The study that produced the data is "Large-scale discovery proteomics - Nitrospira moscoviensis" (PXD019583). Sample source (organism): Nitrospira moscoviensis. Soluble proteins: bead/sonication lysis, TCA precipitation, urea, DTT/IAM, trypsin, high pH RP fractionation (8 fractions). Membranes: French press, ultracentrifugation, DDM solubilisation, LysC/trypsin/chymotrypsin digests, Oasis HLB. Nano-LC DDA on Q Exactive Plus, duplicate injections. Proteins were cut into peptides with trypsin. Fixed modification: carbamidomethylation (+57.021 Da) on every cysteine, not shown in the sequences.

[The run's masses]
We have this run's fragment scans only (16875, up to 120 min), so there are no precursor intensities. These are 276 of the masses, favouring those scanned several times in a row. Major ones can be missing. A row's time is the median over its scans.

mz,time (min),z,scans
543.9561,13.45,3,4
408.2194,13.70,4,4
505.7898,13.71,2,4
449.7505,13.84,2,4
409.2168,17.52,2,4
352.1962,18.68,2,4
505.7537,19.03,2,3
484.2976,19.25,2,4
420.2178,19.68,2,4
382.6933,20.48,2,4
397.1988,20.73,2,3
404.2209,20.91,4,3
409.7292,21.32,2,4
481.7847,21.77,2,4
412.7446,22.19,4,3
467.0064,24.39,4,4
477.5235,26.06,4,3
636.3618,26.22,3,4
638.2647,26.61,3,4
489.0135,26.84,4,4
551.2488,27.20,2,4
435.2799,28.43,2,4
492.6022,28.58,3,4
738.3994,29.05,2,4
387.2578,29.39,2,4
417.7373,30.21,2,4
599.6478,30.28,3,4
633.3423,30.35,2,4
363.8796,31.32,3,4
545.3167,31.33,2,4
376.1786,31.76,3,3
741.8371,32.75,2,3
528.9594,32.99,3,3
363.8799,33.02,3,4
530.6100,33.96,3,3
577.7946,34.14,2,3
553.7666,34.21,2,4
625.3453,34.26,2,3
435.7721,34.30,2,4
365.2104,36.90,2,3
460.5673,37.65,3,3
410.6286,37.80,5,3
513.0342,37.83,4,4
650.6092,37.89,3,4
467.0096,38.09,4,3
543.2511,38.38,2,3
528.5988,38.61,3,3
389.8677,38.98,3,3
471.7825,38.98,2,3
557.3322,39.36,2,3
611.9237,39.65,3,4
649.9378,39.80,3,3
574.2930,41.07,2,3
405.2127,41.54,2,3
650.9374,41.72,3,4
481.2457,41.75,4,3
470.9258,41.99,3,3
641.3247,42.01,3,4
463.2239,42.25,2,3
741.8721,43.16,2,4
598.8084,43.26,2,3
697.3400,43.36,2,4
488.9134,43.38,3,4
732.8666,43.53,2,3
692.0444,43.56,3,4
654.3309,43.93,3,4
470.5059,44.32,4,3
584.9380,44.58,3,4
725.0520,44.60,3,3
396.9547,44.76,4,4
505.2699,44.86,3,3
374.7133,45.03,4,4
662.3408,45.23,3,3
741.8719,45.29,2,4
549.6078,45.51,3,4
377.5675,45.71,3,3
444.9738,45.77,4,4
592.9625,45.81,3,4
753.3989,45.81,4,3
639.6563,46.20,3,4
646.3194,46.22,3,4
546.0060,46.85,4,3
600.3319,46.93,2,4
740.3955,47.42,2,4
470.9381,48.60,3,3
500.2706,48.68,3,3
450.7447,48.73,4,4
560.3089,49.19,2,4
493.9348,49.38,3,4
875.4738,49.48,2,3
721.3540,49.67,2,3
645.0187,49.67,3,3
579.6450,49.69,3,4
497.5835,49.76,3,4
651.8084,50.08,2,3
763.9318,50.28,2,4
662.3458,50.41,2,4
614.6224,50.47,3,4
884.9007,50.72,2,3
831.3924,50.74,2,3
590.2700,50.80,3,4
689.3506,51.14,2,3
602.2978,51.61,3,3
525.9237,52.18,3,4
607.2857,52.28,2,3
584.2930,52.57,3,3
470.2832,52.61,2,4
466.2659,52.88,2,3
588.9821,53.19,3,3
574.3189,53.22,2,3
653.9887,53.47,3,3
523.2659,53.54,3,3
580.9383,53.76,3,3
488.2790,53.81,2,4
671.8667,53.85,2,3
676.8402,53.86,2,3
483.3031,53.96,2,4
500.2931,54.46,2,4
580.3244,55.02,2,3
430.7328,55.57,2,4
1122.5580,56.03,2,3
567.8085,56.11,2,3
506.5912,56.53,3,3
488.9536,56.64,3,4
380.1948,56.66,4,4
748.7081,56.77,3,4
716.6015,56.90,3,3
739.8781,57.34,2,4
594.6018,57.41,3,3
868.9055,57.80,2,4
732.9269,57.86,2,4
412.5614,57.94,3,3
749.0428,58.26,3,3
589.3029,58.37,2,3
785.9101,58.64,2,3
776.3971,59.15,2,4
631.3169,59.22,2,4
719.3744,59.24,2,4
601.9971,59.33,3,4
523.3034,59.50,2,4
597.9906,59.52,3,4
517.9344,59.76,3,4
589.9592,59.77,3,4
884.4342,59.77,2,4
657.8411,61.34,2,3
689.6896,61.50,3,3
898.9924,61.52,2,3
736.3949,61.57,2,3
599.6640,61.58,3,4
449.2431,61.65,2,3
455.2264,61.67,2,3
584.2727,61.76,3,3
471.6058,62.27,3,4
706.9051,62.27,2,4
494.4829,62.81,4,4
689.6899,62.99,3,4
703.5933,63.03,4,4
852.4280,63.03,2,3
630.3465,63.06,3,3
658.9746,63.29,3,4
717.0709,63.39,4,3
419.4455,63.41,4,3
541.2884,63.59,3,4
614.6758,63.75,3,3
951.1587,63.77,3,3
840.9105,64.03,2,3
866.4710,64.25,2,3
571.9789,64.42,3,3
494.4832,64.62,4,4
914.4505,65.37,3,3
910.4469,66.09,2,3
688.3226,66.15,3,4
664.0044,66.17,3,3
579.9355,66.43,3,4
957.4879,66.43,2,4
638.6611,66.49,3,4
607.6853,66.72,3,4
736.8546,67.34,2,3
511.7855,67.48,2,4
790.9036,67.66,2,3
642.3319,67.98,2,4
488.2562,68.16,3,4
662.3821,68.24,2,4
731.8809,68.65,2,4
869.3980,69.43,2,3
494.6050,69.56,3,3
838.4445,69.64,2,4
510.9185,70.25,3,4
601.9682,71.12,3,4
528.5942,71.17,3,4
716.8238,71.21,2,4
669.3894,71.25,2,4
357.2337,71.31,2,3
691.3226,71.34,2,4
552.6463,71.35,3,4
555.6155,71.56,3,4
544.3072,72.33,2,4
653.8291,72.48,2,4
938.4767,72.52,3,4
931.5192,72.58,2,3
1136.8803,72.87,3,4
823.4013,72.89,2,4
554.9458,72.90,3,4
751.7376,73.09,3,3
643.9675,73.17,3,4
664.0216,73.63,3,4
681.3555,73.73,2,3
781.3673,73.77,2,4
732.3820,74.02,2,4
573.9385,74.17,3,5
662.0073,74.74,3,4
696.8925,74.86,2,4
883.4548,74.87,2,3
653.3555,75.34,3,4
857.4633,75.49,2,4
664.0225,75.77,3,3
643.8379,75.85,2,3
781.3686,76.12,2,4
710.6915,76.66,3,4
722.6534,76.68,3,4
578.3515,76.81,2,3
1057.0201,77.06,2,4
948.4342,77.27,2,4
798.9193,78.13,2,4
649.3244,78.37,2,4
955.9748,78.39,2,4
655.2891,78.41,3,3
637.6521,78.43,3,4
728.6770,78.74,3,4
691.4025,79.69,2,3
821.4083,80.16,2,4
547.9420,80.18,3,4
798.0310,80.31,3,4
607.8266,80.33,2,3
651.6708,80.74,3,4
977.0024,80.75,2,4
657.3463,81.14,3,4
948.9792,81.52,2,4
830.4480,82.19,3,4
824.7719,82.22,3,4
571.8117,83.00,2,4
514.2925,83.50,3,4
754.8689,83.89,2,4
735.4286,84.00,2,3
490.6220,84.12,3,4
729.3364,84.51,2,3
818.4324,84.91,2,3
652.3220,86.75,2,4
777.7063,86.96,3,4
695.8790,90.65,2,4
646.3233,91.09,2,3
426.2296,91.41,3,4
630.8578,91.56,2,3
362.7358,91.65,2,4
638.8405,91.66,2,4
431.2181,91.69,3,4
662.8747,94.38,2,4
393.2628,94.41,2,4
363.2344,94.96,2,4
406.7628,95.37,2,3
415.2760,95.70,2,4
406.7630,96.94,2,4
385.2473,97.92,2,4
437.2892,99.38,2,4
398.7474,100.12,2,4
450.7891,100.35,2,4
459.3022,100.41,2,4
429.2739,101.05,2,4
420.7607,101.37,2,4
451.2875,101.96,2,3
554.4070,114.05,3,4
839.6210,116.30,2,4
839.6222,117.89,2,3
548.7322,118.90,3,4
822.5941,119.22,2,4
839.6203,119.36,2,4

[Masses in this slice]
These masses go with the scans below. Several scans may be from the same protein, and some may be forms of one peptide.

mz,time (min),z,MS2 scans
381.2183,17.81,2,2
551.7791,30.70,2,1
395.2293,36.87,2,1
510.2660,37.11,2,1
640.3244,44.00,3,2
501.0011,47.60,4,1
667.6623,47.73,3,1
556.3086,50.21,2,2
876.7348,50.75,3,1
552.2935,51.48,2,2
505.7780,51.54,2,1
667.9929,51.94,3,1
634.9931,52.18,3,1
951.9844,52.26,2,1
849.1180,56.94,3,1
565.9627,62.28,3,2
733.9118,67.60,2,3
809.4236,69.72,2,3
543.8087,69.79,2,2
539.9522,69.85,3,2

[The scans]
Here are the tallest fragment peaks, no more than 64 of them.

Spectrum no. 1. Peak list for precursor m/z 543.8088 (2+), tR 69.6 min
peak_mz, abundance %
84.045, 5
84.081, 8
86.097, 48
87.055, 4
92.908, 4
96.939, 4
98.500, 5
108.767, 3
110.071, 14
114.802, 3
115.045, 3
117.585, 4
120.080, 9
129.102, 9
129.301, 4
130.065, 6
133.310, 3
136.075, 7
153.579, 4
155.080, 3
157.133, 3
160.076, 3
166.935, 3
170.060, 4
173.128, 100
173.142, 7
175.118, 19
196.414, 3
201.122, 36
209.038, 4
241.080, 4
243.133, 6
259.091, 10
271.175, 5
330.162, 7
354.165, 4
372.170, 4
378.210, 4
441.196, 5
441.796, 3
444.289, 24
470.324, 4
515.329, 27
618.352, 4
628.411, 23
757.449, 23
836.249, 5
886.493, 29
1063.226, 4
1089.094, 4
Assignments:
175.12 y(1)
444.29 y(4)
515.33 y(5)
628.41 y(6)
757.45 y(7)
886.49 y(8)
201.12 b(2)
330.16 b(3)
271.18 y(2)-NH3
441.20 b(4)-H2O
173.13 a(2)
241.08 int(EE-H2O)
243.13 int(LE)
259.09 int(EE)
84.05 immonium E-H2O
86.10 immonium L/I
Assignment: SLEELAGVLR
Confidence: 0.99
Protein: Uncharacterized protein (NITMOv2_4807, A0A0K2GJP3)

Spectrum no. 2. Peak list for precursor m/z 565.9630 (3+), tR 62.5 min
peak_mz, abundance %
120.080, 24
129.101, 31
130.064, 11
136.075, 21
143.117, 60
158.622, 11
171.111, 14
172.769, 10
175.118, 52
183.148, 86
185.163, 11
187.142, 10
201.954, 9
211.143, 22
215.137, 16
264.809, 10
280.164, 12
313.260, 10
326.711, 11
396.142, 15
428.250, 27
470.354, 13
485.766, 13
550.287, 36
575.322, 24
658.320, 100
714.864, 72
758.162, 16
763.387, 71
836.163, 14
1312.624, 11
Assignments:
175.12 y(1)
428.25 y(7)^2+
485.77 y(8)^2+
550.29 y(9)^2+
658.32 y(11)^2+
714.86 y(12)^2+
763.39 y(13)^2+
171.11 b(2)
143.12 a(2)
183.15 int(IP-CO)
187.14 int(LT-CO)
211.14 int(IP)
215.14 int(LT)
Assignment: GIPLTDEDRGPWLAR
Confidence: 0.99
Protein: Gluconokinase (gntK, A0A0K2GHR6)

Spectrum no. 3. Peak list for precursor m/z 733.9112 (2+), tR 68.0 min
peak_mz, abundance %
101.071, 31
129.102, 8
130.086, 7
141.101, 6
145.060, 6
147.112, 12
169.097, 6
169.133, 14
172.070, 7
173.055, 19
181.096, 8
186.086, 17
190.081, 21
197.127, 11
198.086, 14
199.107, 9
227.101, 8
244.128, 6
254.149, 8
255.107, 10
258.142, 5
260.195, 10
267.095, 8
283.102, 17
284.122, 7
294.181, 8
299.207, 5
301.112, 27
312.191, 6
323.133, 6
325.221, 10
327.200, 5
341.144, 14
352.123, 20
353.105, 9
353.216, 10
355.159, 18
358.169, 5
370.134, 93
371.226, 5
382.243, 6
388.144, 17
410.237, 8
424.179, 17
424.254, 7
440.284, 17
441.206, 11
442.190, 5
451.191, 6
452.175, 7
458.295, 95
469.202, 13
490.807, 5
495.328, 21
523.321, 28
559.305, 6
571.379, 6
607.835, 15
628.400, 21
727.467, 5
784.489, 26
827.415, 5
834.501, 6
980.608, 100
Assignments:
147.11 y(1)
260.20 y(2)
458.30 y(4)
571.38 y(5)
628.40 y(6)
727.47 y(7)
784.49 y(8)
980.61 y(10)
490.81 y(10)^2+
173.06 b(2)
301.11 b(3)
388.14 b(4)
129.10 y(1)-H2O
130.09 y(1)-NH3
440.28 y(4)-H2O
283.10 b(3)-H2O
370.13 b(4)-H2O
469.20 b(5)-H2O
145.06 a(2)
169.13 int(VP-CO)
181.10 int(PT-H2O)
186.09 int(GQ)
197.13 int(VP)
199.11 int(PT)
254.15 int(PVG)
294.18 int(LPT-H2O)
312.19 int(LPT)
327.20 int(GVGL)
353.22 int(VPVG)
410.24 int(PVGVG)
523.32 int(PVGVGL)
101.07 immonium Q
Assignment: DGQSVPVGVGLPTIK
Confidence: 0.99
Protein: Putative peptidase (tldD, A0A0K2GAC9)

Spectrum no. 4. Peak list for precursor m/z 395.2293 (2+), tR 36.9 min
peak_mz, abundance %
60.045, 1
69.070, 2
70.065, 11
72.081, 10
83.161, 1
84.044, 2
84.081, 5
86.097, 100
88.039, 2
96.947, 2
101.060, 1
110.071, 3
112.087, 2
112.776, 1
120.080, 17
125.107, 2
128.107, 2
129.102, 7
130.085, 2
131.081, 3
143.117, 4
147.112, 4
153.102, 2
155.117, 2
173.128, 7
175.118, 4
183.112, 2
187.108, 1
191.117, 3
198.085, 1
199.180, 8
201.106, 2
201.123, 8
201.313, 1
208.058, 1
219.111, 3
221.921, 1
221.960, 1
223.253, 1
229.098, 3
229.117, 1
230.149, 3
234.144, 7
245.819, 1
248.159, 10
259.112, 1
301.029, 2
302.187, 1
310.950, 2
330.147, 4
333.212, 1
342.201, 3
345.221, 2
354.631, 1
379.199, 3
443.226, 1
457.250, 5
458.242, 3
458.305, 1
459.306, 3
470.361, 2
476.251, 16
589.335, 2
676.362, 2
Assignments:
147.11 y(1)
248.16 y(2)
379.20 y(3)
476.25 y(4)
589.34 y(5)
676.36 y(6)
201.12 b(2)
129.10 y(1)-H2O
130.09 y(1)-NH3
230.15 y(2)-H2O
458.24 y(4)-H2O
183.11 b(2)-H2O
173.13 a(2)
201.11 int(PM-CO)
229.10 int(PM)
330.15 int(PMT)
60.05 immonium S
70.07 immonium P
84.08 immonium K-NH3
86.10 immonium L/I
Assignment: LSIPMTK
Confidence: 0.99
Protein: PDZ domain-containing protein (NITMOv2_3593, A0A0K2GGA6)

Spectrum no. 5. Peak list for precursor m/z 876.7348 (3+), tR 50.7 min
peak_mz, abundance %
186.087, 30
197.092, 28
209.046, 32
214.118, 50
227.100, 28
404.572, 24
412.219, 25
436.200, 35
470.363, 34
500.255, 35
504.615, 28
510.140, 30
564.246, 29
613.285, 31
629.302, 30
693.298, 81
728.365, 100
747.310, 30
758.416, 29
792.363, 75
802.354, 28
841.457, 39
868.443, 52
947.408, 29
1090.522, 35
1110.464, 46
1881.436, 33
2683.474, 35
Assignments:
436.20 y(4)
564.25 y(5)
693.30 y(6)
792.36 y(7)
1090.52 y(10)
214.12 b(2)
500.26 y(5)-CH4SO
629.30 y(6)-CH4SO
728.37 y(7)-CH4SO
197.09 b(2)-NH3
412.22 int(PEGK)
Assignment: VNPEGKYDQEYTNANIVEQGM(+15.99)GR
Confidence: 0.90
Protein: Putative monohem cytochrome c (NITMOv2_3641, A0A0K2GGE8)

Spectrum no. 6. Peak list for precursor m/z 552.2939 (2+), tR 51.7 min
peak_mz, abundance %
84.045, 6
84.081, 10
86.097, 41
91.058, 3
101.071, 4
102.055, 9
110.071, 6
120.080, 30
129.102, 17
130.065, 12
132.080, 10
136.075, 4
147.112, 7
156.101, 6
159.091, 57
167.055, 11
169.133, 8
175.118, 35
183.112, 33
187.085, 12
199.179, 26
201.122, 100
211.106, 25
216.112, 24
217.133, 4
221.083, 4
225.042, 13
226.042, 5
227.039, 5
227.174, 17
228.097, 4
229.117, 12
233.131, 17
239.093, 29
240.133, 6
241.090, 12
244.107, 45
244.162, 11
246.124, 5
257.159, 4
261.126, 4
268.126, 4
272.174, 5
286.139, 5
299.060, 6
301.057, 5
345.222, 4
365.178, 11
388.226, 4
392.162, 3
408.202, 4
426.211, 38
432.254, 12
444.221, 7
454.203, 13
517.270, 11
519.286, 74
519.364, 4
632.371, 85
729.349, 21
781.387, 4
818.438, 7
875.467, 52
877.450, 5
Assignments:
175.12 y(1)
345.22 y(3)
432.25 y(4)
519.29 y(5)
632.37 y(6)
875.47 y(8)
229.12 b(2)
286.14 b(3)
257.16 y(2)-NH3
211.11 b(2)-H2O
268.13 b(3)-H2O
454.20 b(4)-H2O
102.06 a(1)
201.12 a(2)
216.11 int(GW-CO)
244.11 int(GW)
444.22 int(GWIS)
84.05 immonium E-H2O
86.10 immonium L/I
159.09 immonium W
Assignment: EVGWISSAVR
Confidence: 0.99
Protein: Putative Aminomethyltransferase, glycine cleavage system T protein (NITMOv2_0944, A0A0K2G8U3)

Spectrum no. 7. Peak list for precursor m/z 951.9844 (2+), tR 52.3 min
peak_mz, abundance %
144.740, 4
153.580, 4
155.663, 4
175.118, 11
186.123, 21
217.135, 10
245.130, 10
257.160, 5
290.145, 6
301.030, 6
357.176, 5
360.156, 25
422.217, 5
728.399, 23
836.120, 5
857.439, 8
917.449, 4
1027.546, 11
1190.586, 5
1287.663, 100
Assignments:
175.12 y(1)
728.40 y(7)
857.44 y(8)
1027.55 y(10)
1287.66 y(12)
245.13 b(2)
360.16 b(3)
217.14 a(2)
186.12 int(GK)
257.16 int(AGK)
Assignment: LMDAGKPYGIEPIGSQAR
Confidence: 0.90
Protein: Putative Aminomethyltransferase, glycine cleavage system T protein (NITMOv2_0944, A0A0K2G8U3)

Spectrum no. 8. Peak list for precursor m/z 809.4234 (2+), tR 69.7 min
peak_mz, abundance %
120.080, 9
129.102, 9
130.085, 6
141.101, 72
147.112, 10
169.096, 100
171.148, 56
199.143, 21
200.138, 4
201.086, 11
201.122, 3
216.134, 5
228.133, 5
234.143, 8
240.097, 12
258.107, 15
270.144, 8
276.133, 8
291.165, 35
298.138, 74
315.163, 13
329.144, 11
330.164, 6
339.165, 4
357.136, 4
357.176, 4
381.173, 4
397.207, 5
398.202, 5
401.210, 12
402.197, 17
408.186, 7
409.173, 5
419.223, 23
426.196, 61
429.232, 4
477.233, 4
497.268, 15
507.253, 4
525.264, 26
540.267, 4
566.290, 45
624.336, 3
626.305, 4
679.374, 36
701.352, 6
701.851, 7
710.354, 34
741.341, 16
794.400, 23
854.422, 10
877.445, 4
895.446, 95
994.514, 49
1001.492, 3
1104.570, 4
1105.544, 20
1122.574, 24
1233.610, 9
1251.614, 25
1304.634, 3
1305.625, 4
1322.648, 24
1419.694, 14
Assignments:
147.11 y(1)
234.14 y(2)
291.17 y(3)
419.22 y(4)
566.29 y(5)
679.37 y(6)
794.40 y(7)
895.45 y(8)
994.51 y(9)
1122.57 y(10)
1251.61 y(11)
626.31 y(11)^2+
1322.65 y(12)
1419.69 y(13)
710.35 y(13)^2+
199.14 b(2)
624.34 b(6)
129.10 y(1)-H2O
130.09 y(1)-NH3
216.13 y(2)-H2O
401.21 y(4)-H2O
402.20 y(4)-NH3
1104.57 y(10)-H2O
1105.54 y(10)-NH3
1233.61 y(11)-H2O
1304.63 y(12)-H2O
1305.63 y(12)-NH3
701.35 y(13)-H2O^2+
171.15 a(2)
141.10 int(PA-CO)
169.10 int(PA)
200.14 int(QV-CO)
201.09 int(AE)
201.12 int(VT)
228.13 int(QV)
240.10 int(EQ-H2O)
258.11 int(EQ)
276.13 int(FQ)
298.14 int(PAE)
329.14 int(AEQ)
330.16 int(TDI)
339.17 int(EQV-H2O)
357.18 int(EQV)
397.21 int(VPAE)
426.20 int(PAEQ)
429.23 int(VTDI)
477.23 int(TDIF)
525.26 int(PAEQV)
120.08 immonium F
701.85 y(13)-H2O^2+ M+1
Assignment: VVPAEQVTDIFQGSK
Confidence: 0.99
Protein: Lipoprotein (NITMOv2_2289, A0A0K2GCM1)

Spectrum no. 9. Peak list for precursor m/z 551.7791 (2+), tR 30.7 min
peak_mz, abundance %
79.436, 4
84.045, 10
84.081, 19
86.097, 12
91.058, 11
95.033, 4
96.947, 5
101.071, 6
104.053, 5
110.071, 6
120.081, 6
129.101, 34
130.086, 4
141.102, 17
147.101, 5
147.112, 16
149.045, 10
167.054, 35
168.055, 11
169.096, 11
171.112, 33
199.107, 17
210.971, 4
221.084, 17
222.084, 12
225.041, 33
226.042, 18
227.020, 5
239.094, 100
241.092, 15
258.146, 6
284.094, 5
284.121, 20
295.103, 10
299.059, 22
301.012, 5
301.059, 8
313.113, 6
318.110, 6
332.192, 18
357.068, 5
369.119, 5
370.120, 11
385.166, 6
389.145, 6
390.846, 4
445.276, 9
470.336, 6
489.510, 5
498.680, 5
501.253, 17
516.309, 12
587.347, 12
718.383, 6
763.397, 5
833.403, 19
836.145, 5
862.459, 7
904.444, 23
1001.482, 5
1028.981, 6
Assignments:
147.11 y(1)
332.19 y(3)
445.28 y(4)
516.31 y(5)
587.35 y(6)
718.38 y(7)
833.40 y(8)
904.44 y(9)
1001.48 y(10)
501.25 y(10)^2+
199.11 b(2)
385.17 b(4)
129.10 y(1)-H2O
130.09 y(1)-NH3
258.15 y(2)-NH3
171.11 a(2)
284.12 int(PAD)
318.11 int(ADM)
389.15 int(ADMA)
84.05 immonium Q-NH3
84.08 immonium K-NH3
86.10 immonium L/I
101.07 immonium Q
104.05 immonium M
Assignment: TPADMAAIGQK
Confidence: 0.99
Protein: Putative Cytochrome c (NITMOv2_0738, A0A0K2G8I9)

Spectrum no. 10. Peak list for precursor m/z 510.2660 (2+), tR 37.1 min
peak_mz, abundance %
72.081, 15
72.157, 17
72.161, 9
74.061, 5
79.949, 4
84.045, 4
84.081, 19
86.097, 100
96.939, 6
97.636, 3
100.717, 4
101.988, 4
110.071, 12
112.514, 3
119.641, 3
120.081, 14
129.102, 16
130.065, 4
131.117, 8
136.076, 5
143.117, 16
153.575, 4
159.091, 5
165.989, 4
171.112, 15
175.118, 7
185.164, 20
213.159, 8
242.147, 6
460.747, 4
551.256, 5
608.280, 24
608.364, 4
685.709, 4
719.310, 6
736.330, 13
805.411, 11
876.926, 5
Assignments:
175.12 y(1)
551.26 y(5)
608.28 y(6)
736.33 y(7)
171.11 b(2)
719.31 y(7)-NH3
143.12 a(2)
242.15 int(LQ)
74.06 immonium T
84.05 immonium Q-NH3
86.10 immonium L/I
Assignment: GLLQGSMTGR
Confidence: 0.99
Protein: Type IV pilus assembly protein PilO (NITMOv2_3361, A0A0K2GFL7)

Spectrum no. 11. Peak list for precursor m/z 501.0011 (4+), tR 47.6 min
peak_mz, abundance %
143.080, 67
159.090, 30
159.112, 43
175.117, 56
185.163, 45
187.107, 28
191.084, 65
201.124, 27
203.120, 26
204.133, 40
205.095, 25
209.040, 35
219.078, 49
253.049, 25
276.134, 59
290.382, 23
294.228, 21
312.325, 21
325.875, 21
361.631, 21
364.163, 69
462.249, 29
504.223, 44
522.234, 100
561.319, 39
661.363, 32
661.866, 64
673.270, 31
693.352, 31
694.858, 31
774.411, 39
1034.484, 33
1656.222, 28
Assignments:
204.13 y(2)
364.16 y(3)
522.23 y(5)
1034.48 y(10)
187.11 b(2)
504.22 y(5)-H2O
159.11 a(2)
Assignment: VSMVGHDLKLDNGIGTCGK
Confidence: 0.90
Protein: Putative peptidase (tldD, A0A0K2GAC9)

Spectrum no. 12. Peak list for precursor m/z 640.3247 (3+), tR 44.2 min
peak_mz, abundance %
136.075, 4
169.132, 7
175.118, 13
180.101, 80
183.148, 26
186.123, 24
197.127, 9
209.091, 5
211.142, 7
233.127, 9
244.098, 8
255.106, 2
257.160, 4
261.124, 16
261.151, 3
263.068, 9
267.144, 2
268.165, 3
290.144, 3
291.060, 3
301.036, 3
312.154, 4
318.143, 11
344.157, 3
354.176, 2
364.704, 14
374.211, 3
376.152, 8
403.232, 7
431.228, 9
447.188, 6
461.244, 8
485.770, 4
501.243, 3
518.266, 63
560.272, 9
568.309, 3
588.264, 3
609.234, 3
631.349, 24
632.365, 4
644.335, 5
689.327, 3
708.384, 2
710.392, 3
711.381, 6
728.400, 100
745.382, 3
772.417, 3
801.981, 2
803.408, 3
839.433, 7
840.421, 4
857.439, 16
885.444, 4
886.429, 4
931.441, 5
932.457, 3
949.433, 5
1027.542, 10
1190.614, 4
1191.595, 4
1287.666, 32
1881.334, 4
Relative to scan 7, this peptide measures about 16.00 Da heavier. Shared peaks include that scan's y(1), y(7), y(8), y(10) and y(12). Moved by the same mass: scan 7's b(2) to 261.12, b(3) to 376.15.
Assignments:
175.12 y(1)
374.21 y(3)
461.24 y(4)
518.27 y(5)
631.35 y(6)
728.40 y(7)
364.70 y(7)^2+
857.44 y(8)
485.77 y(9)^2+
1027.54 y(10)
1190.61 y(11)
1287.67 y(12)
644.34 y(12)^2+
708.38 y(13)^2+
772.42 y(15)^2+
261.12 b(2)
376.15 b(3)
447.19 b(4)
949.43 b(9)
501.24 y(5)-NH3
710.39 y(7)-H2O
711.38 y(7)-NH3
839.43 y(8)-H2O
840.42 y(8)-NH3
197.13 b(2)-CH4SO
312.15 b(3)-CH4SO
568.31 b(6)-CH4SO
885.44 b(9)-CH4SO
931.44 b(9)-H2O
233.13 a(2)
183.15 int(PI-CO)
186.12 int(GK)
211.14 int(PI)
257.16 int(AGK)
263.07 int(M(+15.99)D)
268.17 int(PIG)
318.14 int(PYG)
344.16 int(GSQA)
431.23 int(PYGI)
560.27 int(PYGIE)
136.08 immonium Y
Assignment: LM(+15.99)DAGKPYGIEPIGSQAR
Confidence: 0.99
Protein: Putative Aminomethyltransferase, glycine cleavage system T protein (NITMOv2_0944, A0A0K2G8U3)

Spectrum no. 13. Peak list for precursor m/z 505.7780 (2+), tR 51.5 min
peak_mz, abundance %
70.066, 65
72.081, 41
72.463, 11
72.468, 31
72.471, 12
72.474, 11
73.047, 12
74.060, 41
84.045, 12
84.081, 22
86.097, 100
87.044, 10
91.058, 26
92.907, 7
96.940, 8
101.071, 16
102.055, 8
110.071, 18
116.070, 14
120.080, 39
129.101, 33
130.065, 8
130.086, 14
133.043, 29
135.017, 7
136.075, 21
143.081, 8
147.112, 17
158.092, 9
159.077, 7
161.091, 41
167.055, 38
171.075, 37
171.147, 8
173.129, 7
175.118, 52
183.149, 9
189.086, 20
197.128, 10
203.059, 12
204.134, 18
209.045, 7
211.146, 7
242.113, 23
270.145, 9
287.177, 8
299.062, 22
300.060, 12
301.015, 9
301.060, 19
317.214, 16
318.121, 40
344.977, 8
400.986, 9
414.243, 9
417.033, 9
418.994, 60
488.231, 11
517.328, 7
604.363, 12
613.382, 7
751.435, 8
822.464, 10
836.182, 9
Assignments:
147.11 y(1)
204.13 y(2)
317.21 y(3)
517.33 y(5)
604.36 y(6)
751.44 y(7)
822.46 y(8)
189.09 b(2)
129.10 y(1)-H2O
130.09 y(1)-NH3
171.08 b(2)-H2O
242.11 b(3)-H2O
74.06 a(1)
161.09 a(2)
84.08 immonium K-NH3
86.10 immonium L/I
120.08 immonium F
Assignment: TSAFSSLIGK
Confidence: 0.99
Protein: Putative peptidase (tldD, A0A0K2GAC9)

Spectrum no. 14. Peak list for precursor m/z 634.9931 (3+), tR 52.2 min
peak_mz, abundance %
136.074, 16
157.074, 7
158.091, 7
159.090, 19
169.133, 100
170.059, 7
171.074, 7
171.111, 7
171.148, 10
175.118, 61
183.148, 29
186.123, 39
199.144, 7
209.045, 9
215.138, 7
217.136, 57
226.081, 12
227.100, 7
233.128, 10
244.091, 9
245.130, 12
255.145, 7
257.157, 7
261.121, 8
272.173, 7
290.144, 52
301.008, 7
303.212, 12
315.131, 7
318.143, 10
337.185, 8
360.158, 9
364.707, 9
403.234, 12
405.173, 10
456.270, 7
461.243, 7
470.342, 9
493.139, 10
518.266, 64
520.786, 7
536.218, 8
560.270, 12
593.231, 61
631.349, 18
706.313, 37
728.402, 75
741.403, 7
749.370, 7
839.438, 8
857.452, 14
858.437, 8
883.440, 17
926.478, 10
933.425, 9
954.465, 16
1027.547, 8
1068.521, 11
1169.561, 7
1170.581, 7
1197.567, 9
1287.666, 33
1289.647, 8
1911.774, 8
The same neutral mass as scan 7, in a different charge state and at about the same time. Recurring here: scan 7's b(2), b(3), y(1), y(7), y(8), y(10) and y(12).
Assignments:
175.12 y(1)
461.24 y(4)
518.27 y(5)
631.35 y(6)
728.40 y(7)
364.71 y(7)^2+
857.45 y(8)
1027.55 y(10)
1287.67 y(12)
245.13 b(2)
360.16 b(3)
158.09 y(1)-NH3
839.44 y(8)-H2O
217.14 a(2)
244.09 int(DAG)
257.16 int(AGK)
318.14 int(PYG)
560.27 int(PYGIE)
136.07 immonium Y
Assignment: LMDAGKPYGIEPIGSQAR
Confidence: 0.99
Protein: Putative Aminomethyltransferase, glycine cleavage system T protein (NITMOv2_0944, A0A0K2G8U3)

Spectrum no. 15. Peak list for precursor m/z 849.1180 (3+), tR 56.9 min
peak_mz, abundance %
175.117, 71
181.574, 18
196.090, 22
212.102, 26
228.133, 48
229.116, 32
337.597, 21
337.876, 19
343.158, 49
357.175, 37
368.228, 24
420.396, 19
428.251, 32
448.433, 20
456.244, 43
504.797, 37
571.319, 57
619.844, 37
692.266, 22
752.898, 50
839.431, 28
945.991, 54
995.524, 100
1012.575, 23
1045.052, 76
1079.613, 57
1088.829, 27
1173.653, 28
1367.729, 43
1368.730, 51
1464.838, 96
Assignments:
175.12 y(1)
1173.65 y(10)
1367.73 y(12)
752.90 y(13)^2+
945.99 y(17)^2+
995.52 y(18)^2+
1045.05 y(19)^2+
228.13 b(3)
343.16 b(4)
456.24 b(5)
229.12 int(DL)
1368.73 y(12) M+1
Assignment: AGVDLVVVDTAHGHSQQVLDTVKR selected as M+1
Confidence: 0.90
Protein: Inosine-5'-monophosphate dehydrogenase (guaB, A0A0K2G9X3)

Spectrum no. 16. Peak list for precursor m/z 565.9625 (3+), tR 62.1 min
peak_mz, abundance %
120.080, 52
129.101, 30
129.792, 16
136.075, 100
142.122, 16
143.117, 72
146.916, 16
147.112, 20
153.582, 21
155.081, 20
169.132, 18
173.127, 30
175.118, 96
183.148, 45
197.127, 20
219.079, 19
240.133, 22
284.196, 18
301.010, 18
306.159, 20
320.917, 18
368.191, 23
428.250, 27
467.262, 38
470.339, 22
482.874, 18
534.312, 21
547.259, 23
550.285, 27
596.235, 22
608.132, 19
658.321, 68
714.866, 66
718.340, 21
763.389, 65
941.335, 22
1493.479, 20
The same precursor as scan 2 and at about the same time. The peaks in common include scan 2's y(1), y(7)^2+, y(9)^2+, y(11)^2+, y(12)^2+ and y(13)^2+.
Assignments:
175.12 y(1)
428.25 y(7)^2+
550.29 y(9)^2+
658.32 y(11)^2+
714.87 y(12)^2+
763.39 y(13)^2+
143.12 a(2)
Assignment: GIPLTDEDRGPWLAR
Confidence: 0.90
Protein: Gluconokinase (gntK, A0A0K2GHR6)

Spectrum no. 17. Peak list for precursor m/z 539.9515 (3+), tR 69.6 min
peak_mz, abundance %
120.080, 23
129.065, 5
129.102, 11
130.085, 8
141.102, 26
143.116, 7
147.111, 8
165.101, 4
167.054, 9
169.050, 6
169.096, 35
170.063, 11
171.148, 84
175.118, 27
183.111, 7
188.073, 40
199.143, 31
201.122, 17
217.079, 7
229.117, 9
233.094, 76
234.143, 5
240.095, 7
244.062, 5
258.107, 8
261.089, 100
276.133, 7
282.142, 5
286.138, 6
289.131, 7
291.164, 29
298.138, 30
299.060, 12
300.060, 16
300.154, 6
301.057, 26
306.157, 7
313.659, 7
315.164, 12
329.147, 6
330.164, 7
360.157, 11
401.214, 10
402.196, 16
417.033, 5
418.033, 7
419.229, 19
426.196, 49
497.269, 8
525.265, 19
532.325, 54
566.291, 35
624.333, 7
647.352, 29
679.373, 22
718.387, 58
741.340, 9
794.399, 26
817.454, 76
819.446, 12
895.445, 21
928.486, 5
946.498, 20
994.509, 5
Same neutral mass as scan 8, in a different charge state and at about the same time. Recurring here: that scan's y(1), y(2), y(3), y(5), y(6), y(7), y(8) and y(9).
Assignments:
147.11 y(1)
234.14 y(2)
291.16 y(3)
566.29 y(5)
679.37 y(6)
794.40 y(7)
895.45 y(8)
994.51 y(9)
199.14 b(2)
624.33 b(6)
129.10 y(1)-H2O
130.09 y(1)-NH3
401.21 y(4)-H2O
402.20 y(4)-NH3
171.15 a(2)
298.14 int(PAE)
330.16 int(TDI)
426.20 int(PAEQ)
525.27 int(PAEQV)
120.08 immonium F
Assignment: VVPAEQVTDIFQGSK
Confidence: 0.99
Protein: Lipoprotein (NITMOv2_2289, A0A0K2GCM1)
Probable co-eluting peptide: MEVADILMR, charge 2, m/z 539.27; its peaks: y(1) 175.12, b(2) 261.09, y(2) 306.16, b(3) 360.16, y(4) 532.33, y(5) 647.35, y(6) 718.39, y(7) 817.45, y(8) 946.50

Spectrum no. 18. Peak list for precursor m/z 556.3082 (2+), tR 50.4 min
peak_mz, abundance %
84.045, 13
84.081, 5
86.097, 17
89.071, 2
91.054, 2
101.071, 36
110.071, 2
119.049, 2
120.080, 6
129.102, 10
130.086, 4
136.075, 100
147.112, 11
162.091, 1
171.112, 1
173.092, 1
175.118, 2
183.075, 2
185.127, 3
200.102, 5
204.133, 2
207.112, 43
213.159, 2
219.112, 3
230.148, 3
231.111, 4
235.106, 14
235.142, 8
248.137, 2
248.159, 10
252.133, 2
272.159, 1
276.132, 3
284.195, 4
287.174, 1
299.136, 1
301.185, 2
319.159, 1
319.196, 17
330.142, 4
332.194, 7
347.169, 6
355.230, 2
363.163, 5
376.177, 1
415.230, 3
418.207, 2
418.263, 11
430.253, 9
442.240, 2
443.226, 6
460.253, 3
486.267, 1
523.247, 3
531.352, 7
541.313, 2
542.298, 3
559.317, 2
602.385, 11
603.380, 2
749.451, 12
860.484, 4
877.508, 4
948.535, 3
Assignments:
147.11 y(1)
248.16 y(2)
319.20 y(3)
418.26 y(4)
531.35 y(5)
602.39 y(6)
749.45 y(7)
877.51 y(8)
235.11 b(2)
363.16 b(3)
129.10 y(1)-H2O
130.09 y(1)-NH3
230.15 y(2)-H2O
301.19 y(3)-H2O
860.48 y(8)-NH3
430.25 y(8)-H2O^2+
207.11 a(2)
171.11 int(VA)
173.09 int(AT)
185.13 int(AL)
200.10 int(AQ)
213.16 int(LV)
219.11 int(FA)
248.14 int(QF-CO)
272.16 int(VAT)
276.13 int(QF)
284.20 int(ALV)
332.19 int(FAL)
347.17 int(AQF)
355.23 int(ALVA)
418.21 int(AQFA)
460.25 int(QFAL)
84.05 immonium Q-NH3
84.08 immonium K-NH3
86.10 immonium L/I
101.07 immonium Q
120.08 immonium F
136.08 immonium Y
Assignment: YAQFALVATK
Confidence: 0.99
Protein: 3-oxoacyl-[acyl-carrier-protein] synthase 2 (fabF, A0A0K2GCE9)

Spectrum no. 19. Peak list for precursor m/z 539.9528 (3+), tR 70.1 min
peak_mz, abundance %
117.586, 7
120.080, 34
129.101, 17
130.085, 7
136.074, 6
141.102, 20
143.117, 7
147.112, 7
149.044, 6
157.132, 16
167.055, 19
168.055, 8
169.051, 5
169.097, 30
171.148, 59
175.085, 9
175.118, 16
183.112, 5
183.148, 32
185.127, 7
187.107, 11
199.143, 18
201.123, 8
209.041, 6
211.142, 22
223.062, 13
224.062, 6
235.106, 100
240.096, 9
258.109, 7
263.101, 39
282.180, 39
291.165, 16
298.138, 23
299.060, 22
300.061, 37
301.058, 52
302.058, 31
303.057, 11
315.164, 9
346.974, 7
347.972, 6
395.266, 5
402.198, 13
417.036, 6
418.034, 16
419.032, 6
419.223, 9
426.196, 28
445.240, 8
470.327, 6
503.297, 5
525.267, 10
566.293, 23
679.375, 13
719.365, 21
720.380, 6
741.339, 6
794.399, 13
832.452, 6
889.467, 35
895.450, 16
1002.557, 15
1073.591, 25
The same precursor as scan 17 and at about the same time. Recurring here: scan 17's b(2), y(1), y(3), y(5), y(6), y(7) and y(8).
Assignments:
147.11 y(1)
291.17 y(3)
419.22 y(4)
566.29 y(5)
679.38 y(6)
794.40 y(7)
895.45 y(8)
199.14 b(2)
129.10 y(1)-H2O
130.09 y(1)-NH3
402.20 y(4)-NH3
171.15 a(2)
298.14 int(PAE)
426.20 int(PAEQ)
525.27 int(PAEQV)
120.08 immonium F
Assignment: VVPAEQVTDIFQGSK
Confidence: 0.99
Protein: Lipoprotein (NITMOv2_2289, A0A0K2GCM1)

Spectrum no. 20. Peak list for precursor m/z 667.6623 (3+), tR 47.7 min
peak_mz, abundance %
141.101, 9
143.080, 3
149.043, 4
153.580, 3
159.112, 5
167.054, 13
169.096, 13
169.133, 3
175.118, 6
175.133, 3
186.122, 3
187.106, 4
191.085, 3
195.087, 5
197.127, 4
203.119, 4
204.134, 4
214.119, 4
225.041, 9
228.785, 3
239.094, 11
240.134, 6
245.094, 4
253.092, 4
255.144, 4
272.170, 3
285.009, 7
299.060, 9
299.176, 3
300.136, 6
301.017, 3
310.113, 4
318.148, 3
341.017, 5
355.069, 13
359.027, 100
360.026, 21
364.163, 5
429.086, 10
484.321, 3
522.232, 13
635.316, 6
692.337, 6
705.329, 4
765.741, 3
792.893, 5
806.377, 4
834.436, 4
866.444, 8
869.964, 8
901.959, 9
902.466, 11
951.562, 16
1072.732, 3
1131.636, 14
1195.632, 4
The same neutral mass as scan 11, in a different charge state and at about the same time. Shared peaks include that scan's b(2), y(2), y(3) and y(5).
Assignments:
204.13 y(2)
364.16 y(3)
522.23 y(5)
635.32 y(6)
692.34 y(7)
806.38 y(8)
792.89 y(15)^2+
187.11 b(2)
318.15 b(3)
186.12 y(2)-H2O
169.10 b(2)-H2O
300.14 b(3)-H2O
159.11 a(2)
Assignment: VSMVGHDLKLDNGIGTCGK
Confidence: 0.99
Protein: Putative peptidase (tldD, A0A0K2GAC9)

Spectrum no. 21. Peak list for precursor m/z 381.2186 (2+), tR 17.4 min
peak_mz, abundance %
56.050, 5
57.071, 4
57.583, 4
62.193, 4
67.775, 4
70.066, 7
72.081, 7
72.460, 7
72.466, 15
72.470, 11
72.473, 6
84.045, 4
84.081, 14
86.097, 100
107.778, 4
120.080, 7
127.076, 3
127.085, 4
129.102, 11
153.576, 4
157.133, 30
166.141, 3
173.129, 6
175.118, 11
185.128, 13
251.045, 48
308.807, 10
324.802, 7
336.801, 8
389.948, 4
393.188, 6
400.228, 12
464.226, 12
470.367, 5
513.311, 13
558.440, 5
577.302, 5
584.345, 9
Assignments:
175.12 y(1)
393.19 y(3)
464.23 y(4)
577.30 y(5)
185.13 b(2)
400.23 y(4)-CH4SO
513.31 y(5)-CH4SO
584.35 y(6)-CH4SO
157.13 a(2)
86.10 immonium L/I
Assignment: LAIAM(+15.99)AR
Confidence: 0.98
Protein: Inosine-5'-monophosphate dehydrogenase (guaB, A0A0K2G9X3)

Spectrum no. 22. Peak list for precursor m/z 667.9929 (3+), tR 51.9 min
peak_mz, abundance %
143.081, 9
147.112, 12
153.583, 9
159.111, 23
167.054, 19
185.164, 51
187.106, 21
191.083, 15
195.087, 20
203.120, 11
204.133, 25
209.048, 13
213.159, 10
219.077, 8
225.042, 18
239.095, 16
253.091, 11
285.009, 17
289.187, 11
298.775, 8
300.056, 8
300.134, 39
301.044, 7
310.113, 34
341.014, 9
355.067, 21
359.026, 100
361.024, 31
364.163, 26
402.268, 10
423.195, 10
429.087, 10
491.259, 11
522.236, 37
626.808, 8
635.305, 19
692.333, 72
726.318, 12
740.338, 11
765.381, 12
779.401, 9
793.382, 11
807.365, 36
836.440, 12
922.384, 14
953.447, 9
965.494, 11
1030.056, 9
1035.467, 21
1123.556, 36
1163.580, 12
Compared with scan 11, this peptide measures about 0.98 Da heavier. Recurring here: scan 11's b(2), y(2), y(3) and y(5). Moved by the same mass: that scan's y(10) to 1035.47.
Assignments:
147.11 y(1)
204.13 y(2)
364.16 y(3)
522.24 y(5)
635.31 y(6)
692.33 y(7)
807.37 y(8)
922.38 y(9)
1035.47 y(10)
1163.58 y(11)
793.38 y(15)^2+
187.11 b(2)
726.32 b(7)
300.13 b(3)-H2O
159.11 a(2)
310.11 int(GHD)
423.20 int(GHDL)
Assignment: VSMVGHDLKLDN(+0.98)GIGTCGK
Confidence: 0.99
Protein: Putative peptidase (tldD, A0A0K2GAC9)

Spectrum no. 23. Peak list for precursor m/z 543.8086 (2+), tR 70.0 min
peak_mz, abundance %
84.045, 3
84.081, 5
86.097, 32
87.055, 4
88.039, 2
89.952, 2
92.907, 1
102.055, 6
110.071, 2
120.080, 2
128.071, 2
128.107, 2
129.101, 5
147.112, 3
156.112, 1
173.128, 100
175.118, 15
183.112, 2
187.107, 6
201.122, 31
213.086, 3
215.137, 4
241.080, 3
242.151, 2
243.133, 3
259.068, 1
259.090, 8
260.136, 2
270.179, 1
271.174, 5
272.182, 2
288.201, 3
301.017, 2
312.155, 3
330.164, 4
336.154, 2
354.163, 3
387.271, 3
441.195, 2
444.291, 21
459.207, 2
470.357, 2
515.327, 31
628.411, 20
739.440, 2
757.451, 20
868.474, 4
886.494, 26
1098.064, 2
Same precursor as scan 1 and at about the same time. The peaks in common include that scan's b(2), b(3), y(1), y(4), y(5), y(6), y(7) and y(8).
Assignments:
175.12 y(1)
288.20 y(2)
387.27 y(3)
444.29 y(4)
515.33 y(5)
628.41 y(6)
757.45 y(7)
886.49 y(8)
201.12 b(2)
330.16 b(3)
459.21 b(4)
271.17 y(2)-NH3
739.44 y(7)-H2O
183.11 b(2)-H2O
312.16 b(3)-H2O
441.20 b(4)-H2O
173.13 a(2)
215.14 int(LE-CO)
241.08 int(EE-H2O)
242.15 int(LAG)
243.13 int(LE)
259.09 int(EE)
270.18 int(GVL)
84.05 immonium E-H2O
86.10 immonium L/I
102.06 immonium E
Assignment: SLEELAGVLR
Confidence: 0.99
Protein: Uncharacterized protein (NITMOv2_4807, A0A0K2GJP3)

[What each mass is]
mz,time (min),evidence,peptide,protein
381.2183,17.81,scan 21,LAIAM(+15.99)AR,guaB
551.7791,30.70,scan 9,TPADMAAIGQK,Putative Cytochrome c (A0A0K2G8I9)
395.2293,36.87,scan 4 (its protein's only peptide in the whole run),LSIPMTK,PDZ domain-containing protein (A0A0K2GGA6) (rests on one peptide)
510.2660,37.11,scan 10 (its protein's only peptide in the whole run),GLLQGSMTGR,Type IV pilus assembly protein PilO (A0A0K2GFL7) (rests on one peptide)
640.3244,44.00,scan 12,LM(+15.99)DAGKPYGIEPIGSQAR,"Putative Aminomethyltransferase, glycine cleavage system T protein (A0A0K2G8U3)"
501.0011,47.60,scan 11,VSMVGHDLKLDNGIGTCGK,tldD
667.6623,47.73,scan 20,VSMVGHDLKLDNGIGTCGK,tldD
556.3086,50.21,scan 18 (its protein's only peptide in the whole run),YAQFALVATK,fabF (rests on one peptide)
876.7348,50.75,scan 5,VNPEGKYDQEYTNANIVEQGM(+15.99)GR,Putative monohem cytochrome c (A0A0K2GGE8)
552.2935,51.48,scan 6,EVGWISSAVR,"Putative Aminomethyltransferase, glycine cleavage system T protein (A0A0K2G8U3)"
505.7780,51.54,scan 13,TSAFSSLIGK,tldD
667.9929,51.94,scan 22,VSMVGHDLKLDN(+0.98)GIGTCGK,tldD
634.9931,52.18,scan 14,LMDAGKPYGIEPIGSQAR,"Putative Aminomethyltransferase, glycine cleavage system T protein (A0A0K2G8U3)"
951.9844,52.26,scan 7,LMDAGKPYGIEPIGSQAR,"Putative Aminomethyltransferase, glycine cleavage system T protein (A0A0K2G8U3)"
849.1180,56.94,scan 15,AGVDLVVVDTAHGHSQQVLDTVKR selected as M+1,guaB
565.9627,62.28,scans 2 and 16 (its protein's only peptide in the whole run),GIPLTDEDRGPWLAR,gntK (rests on one peptide)
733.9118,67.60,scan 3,DGQSVPVGVGLPTIK,tldD
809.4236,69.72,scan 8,VVPAEQVTDIFQGSK,Lipoprotein (A0A0K2GCM1)
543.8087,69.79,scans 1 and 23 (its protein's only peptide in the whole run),SLEELAGVLR,Uncharacterized protein (A0A0K2GJP3) (rests on one peptide)
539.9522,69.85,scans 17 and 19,VVPAEQVTDIFQGSK,Lipoprotein (A0A0K2GCM1)

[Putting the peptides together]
- Scans 3, 11, 13, 20 and 22: 3 peptides of Putative peptidase (tldD, A0A0K2GAC9). These scans cover residues 290-299 and 450-483 of its 494 residues.
- Scans 6, 7, 12 and 14: 2 peptides of Putative Aminomethyltransferase, glycine cleavage system T protein (NITMOv2_0944, A0A0K2G8U3). These scans cover residues 224-241 and 322-331 of its 373 residues.
- Scans 15 and 21: 2 peptides of Inosine-5'-monophosphate dehydrogenase (guaB, A0A0K2G9X3). These scans cover residues 58-64 and 239-262 of its 488 residues.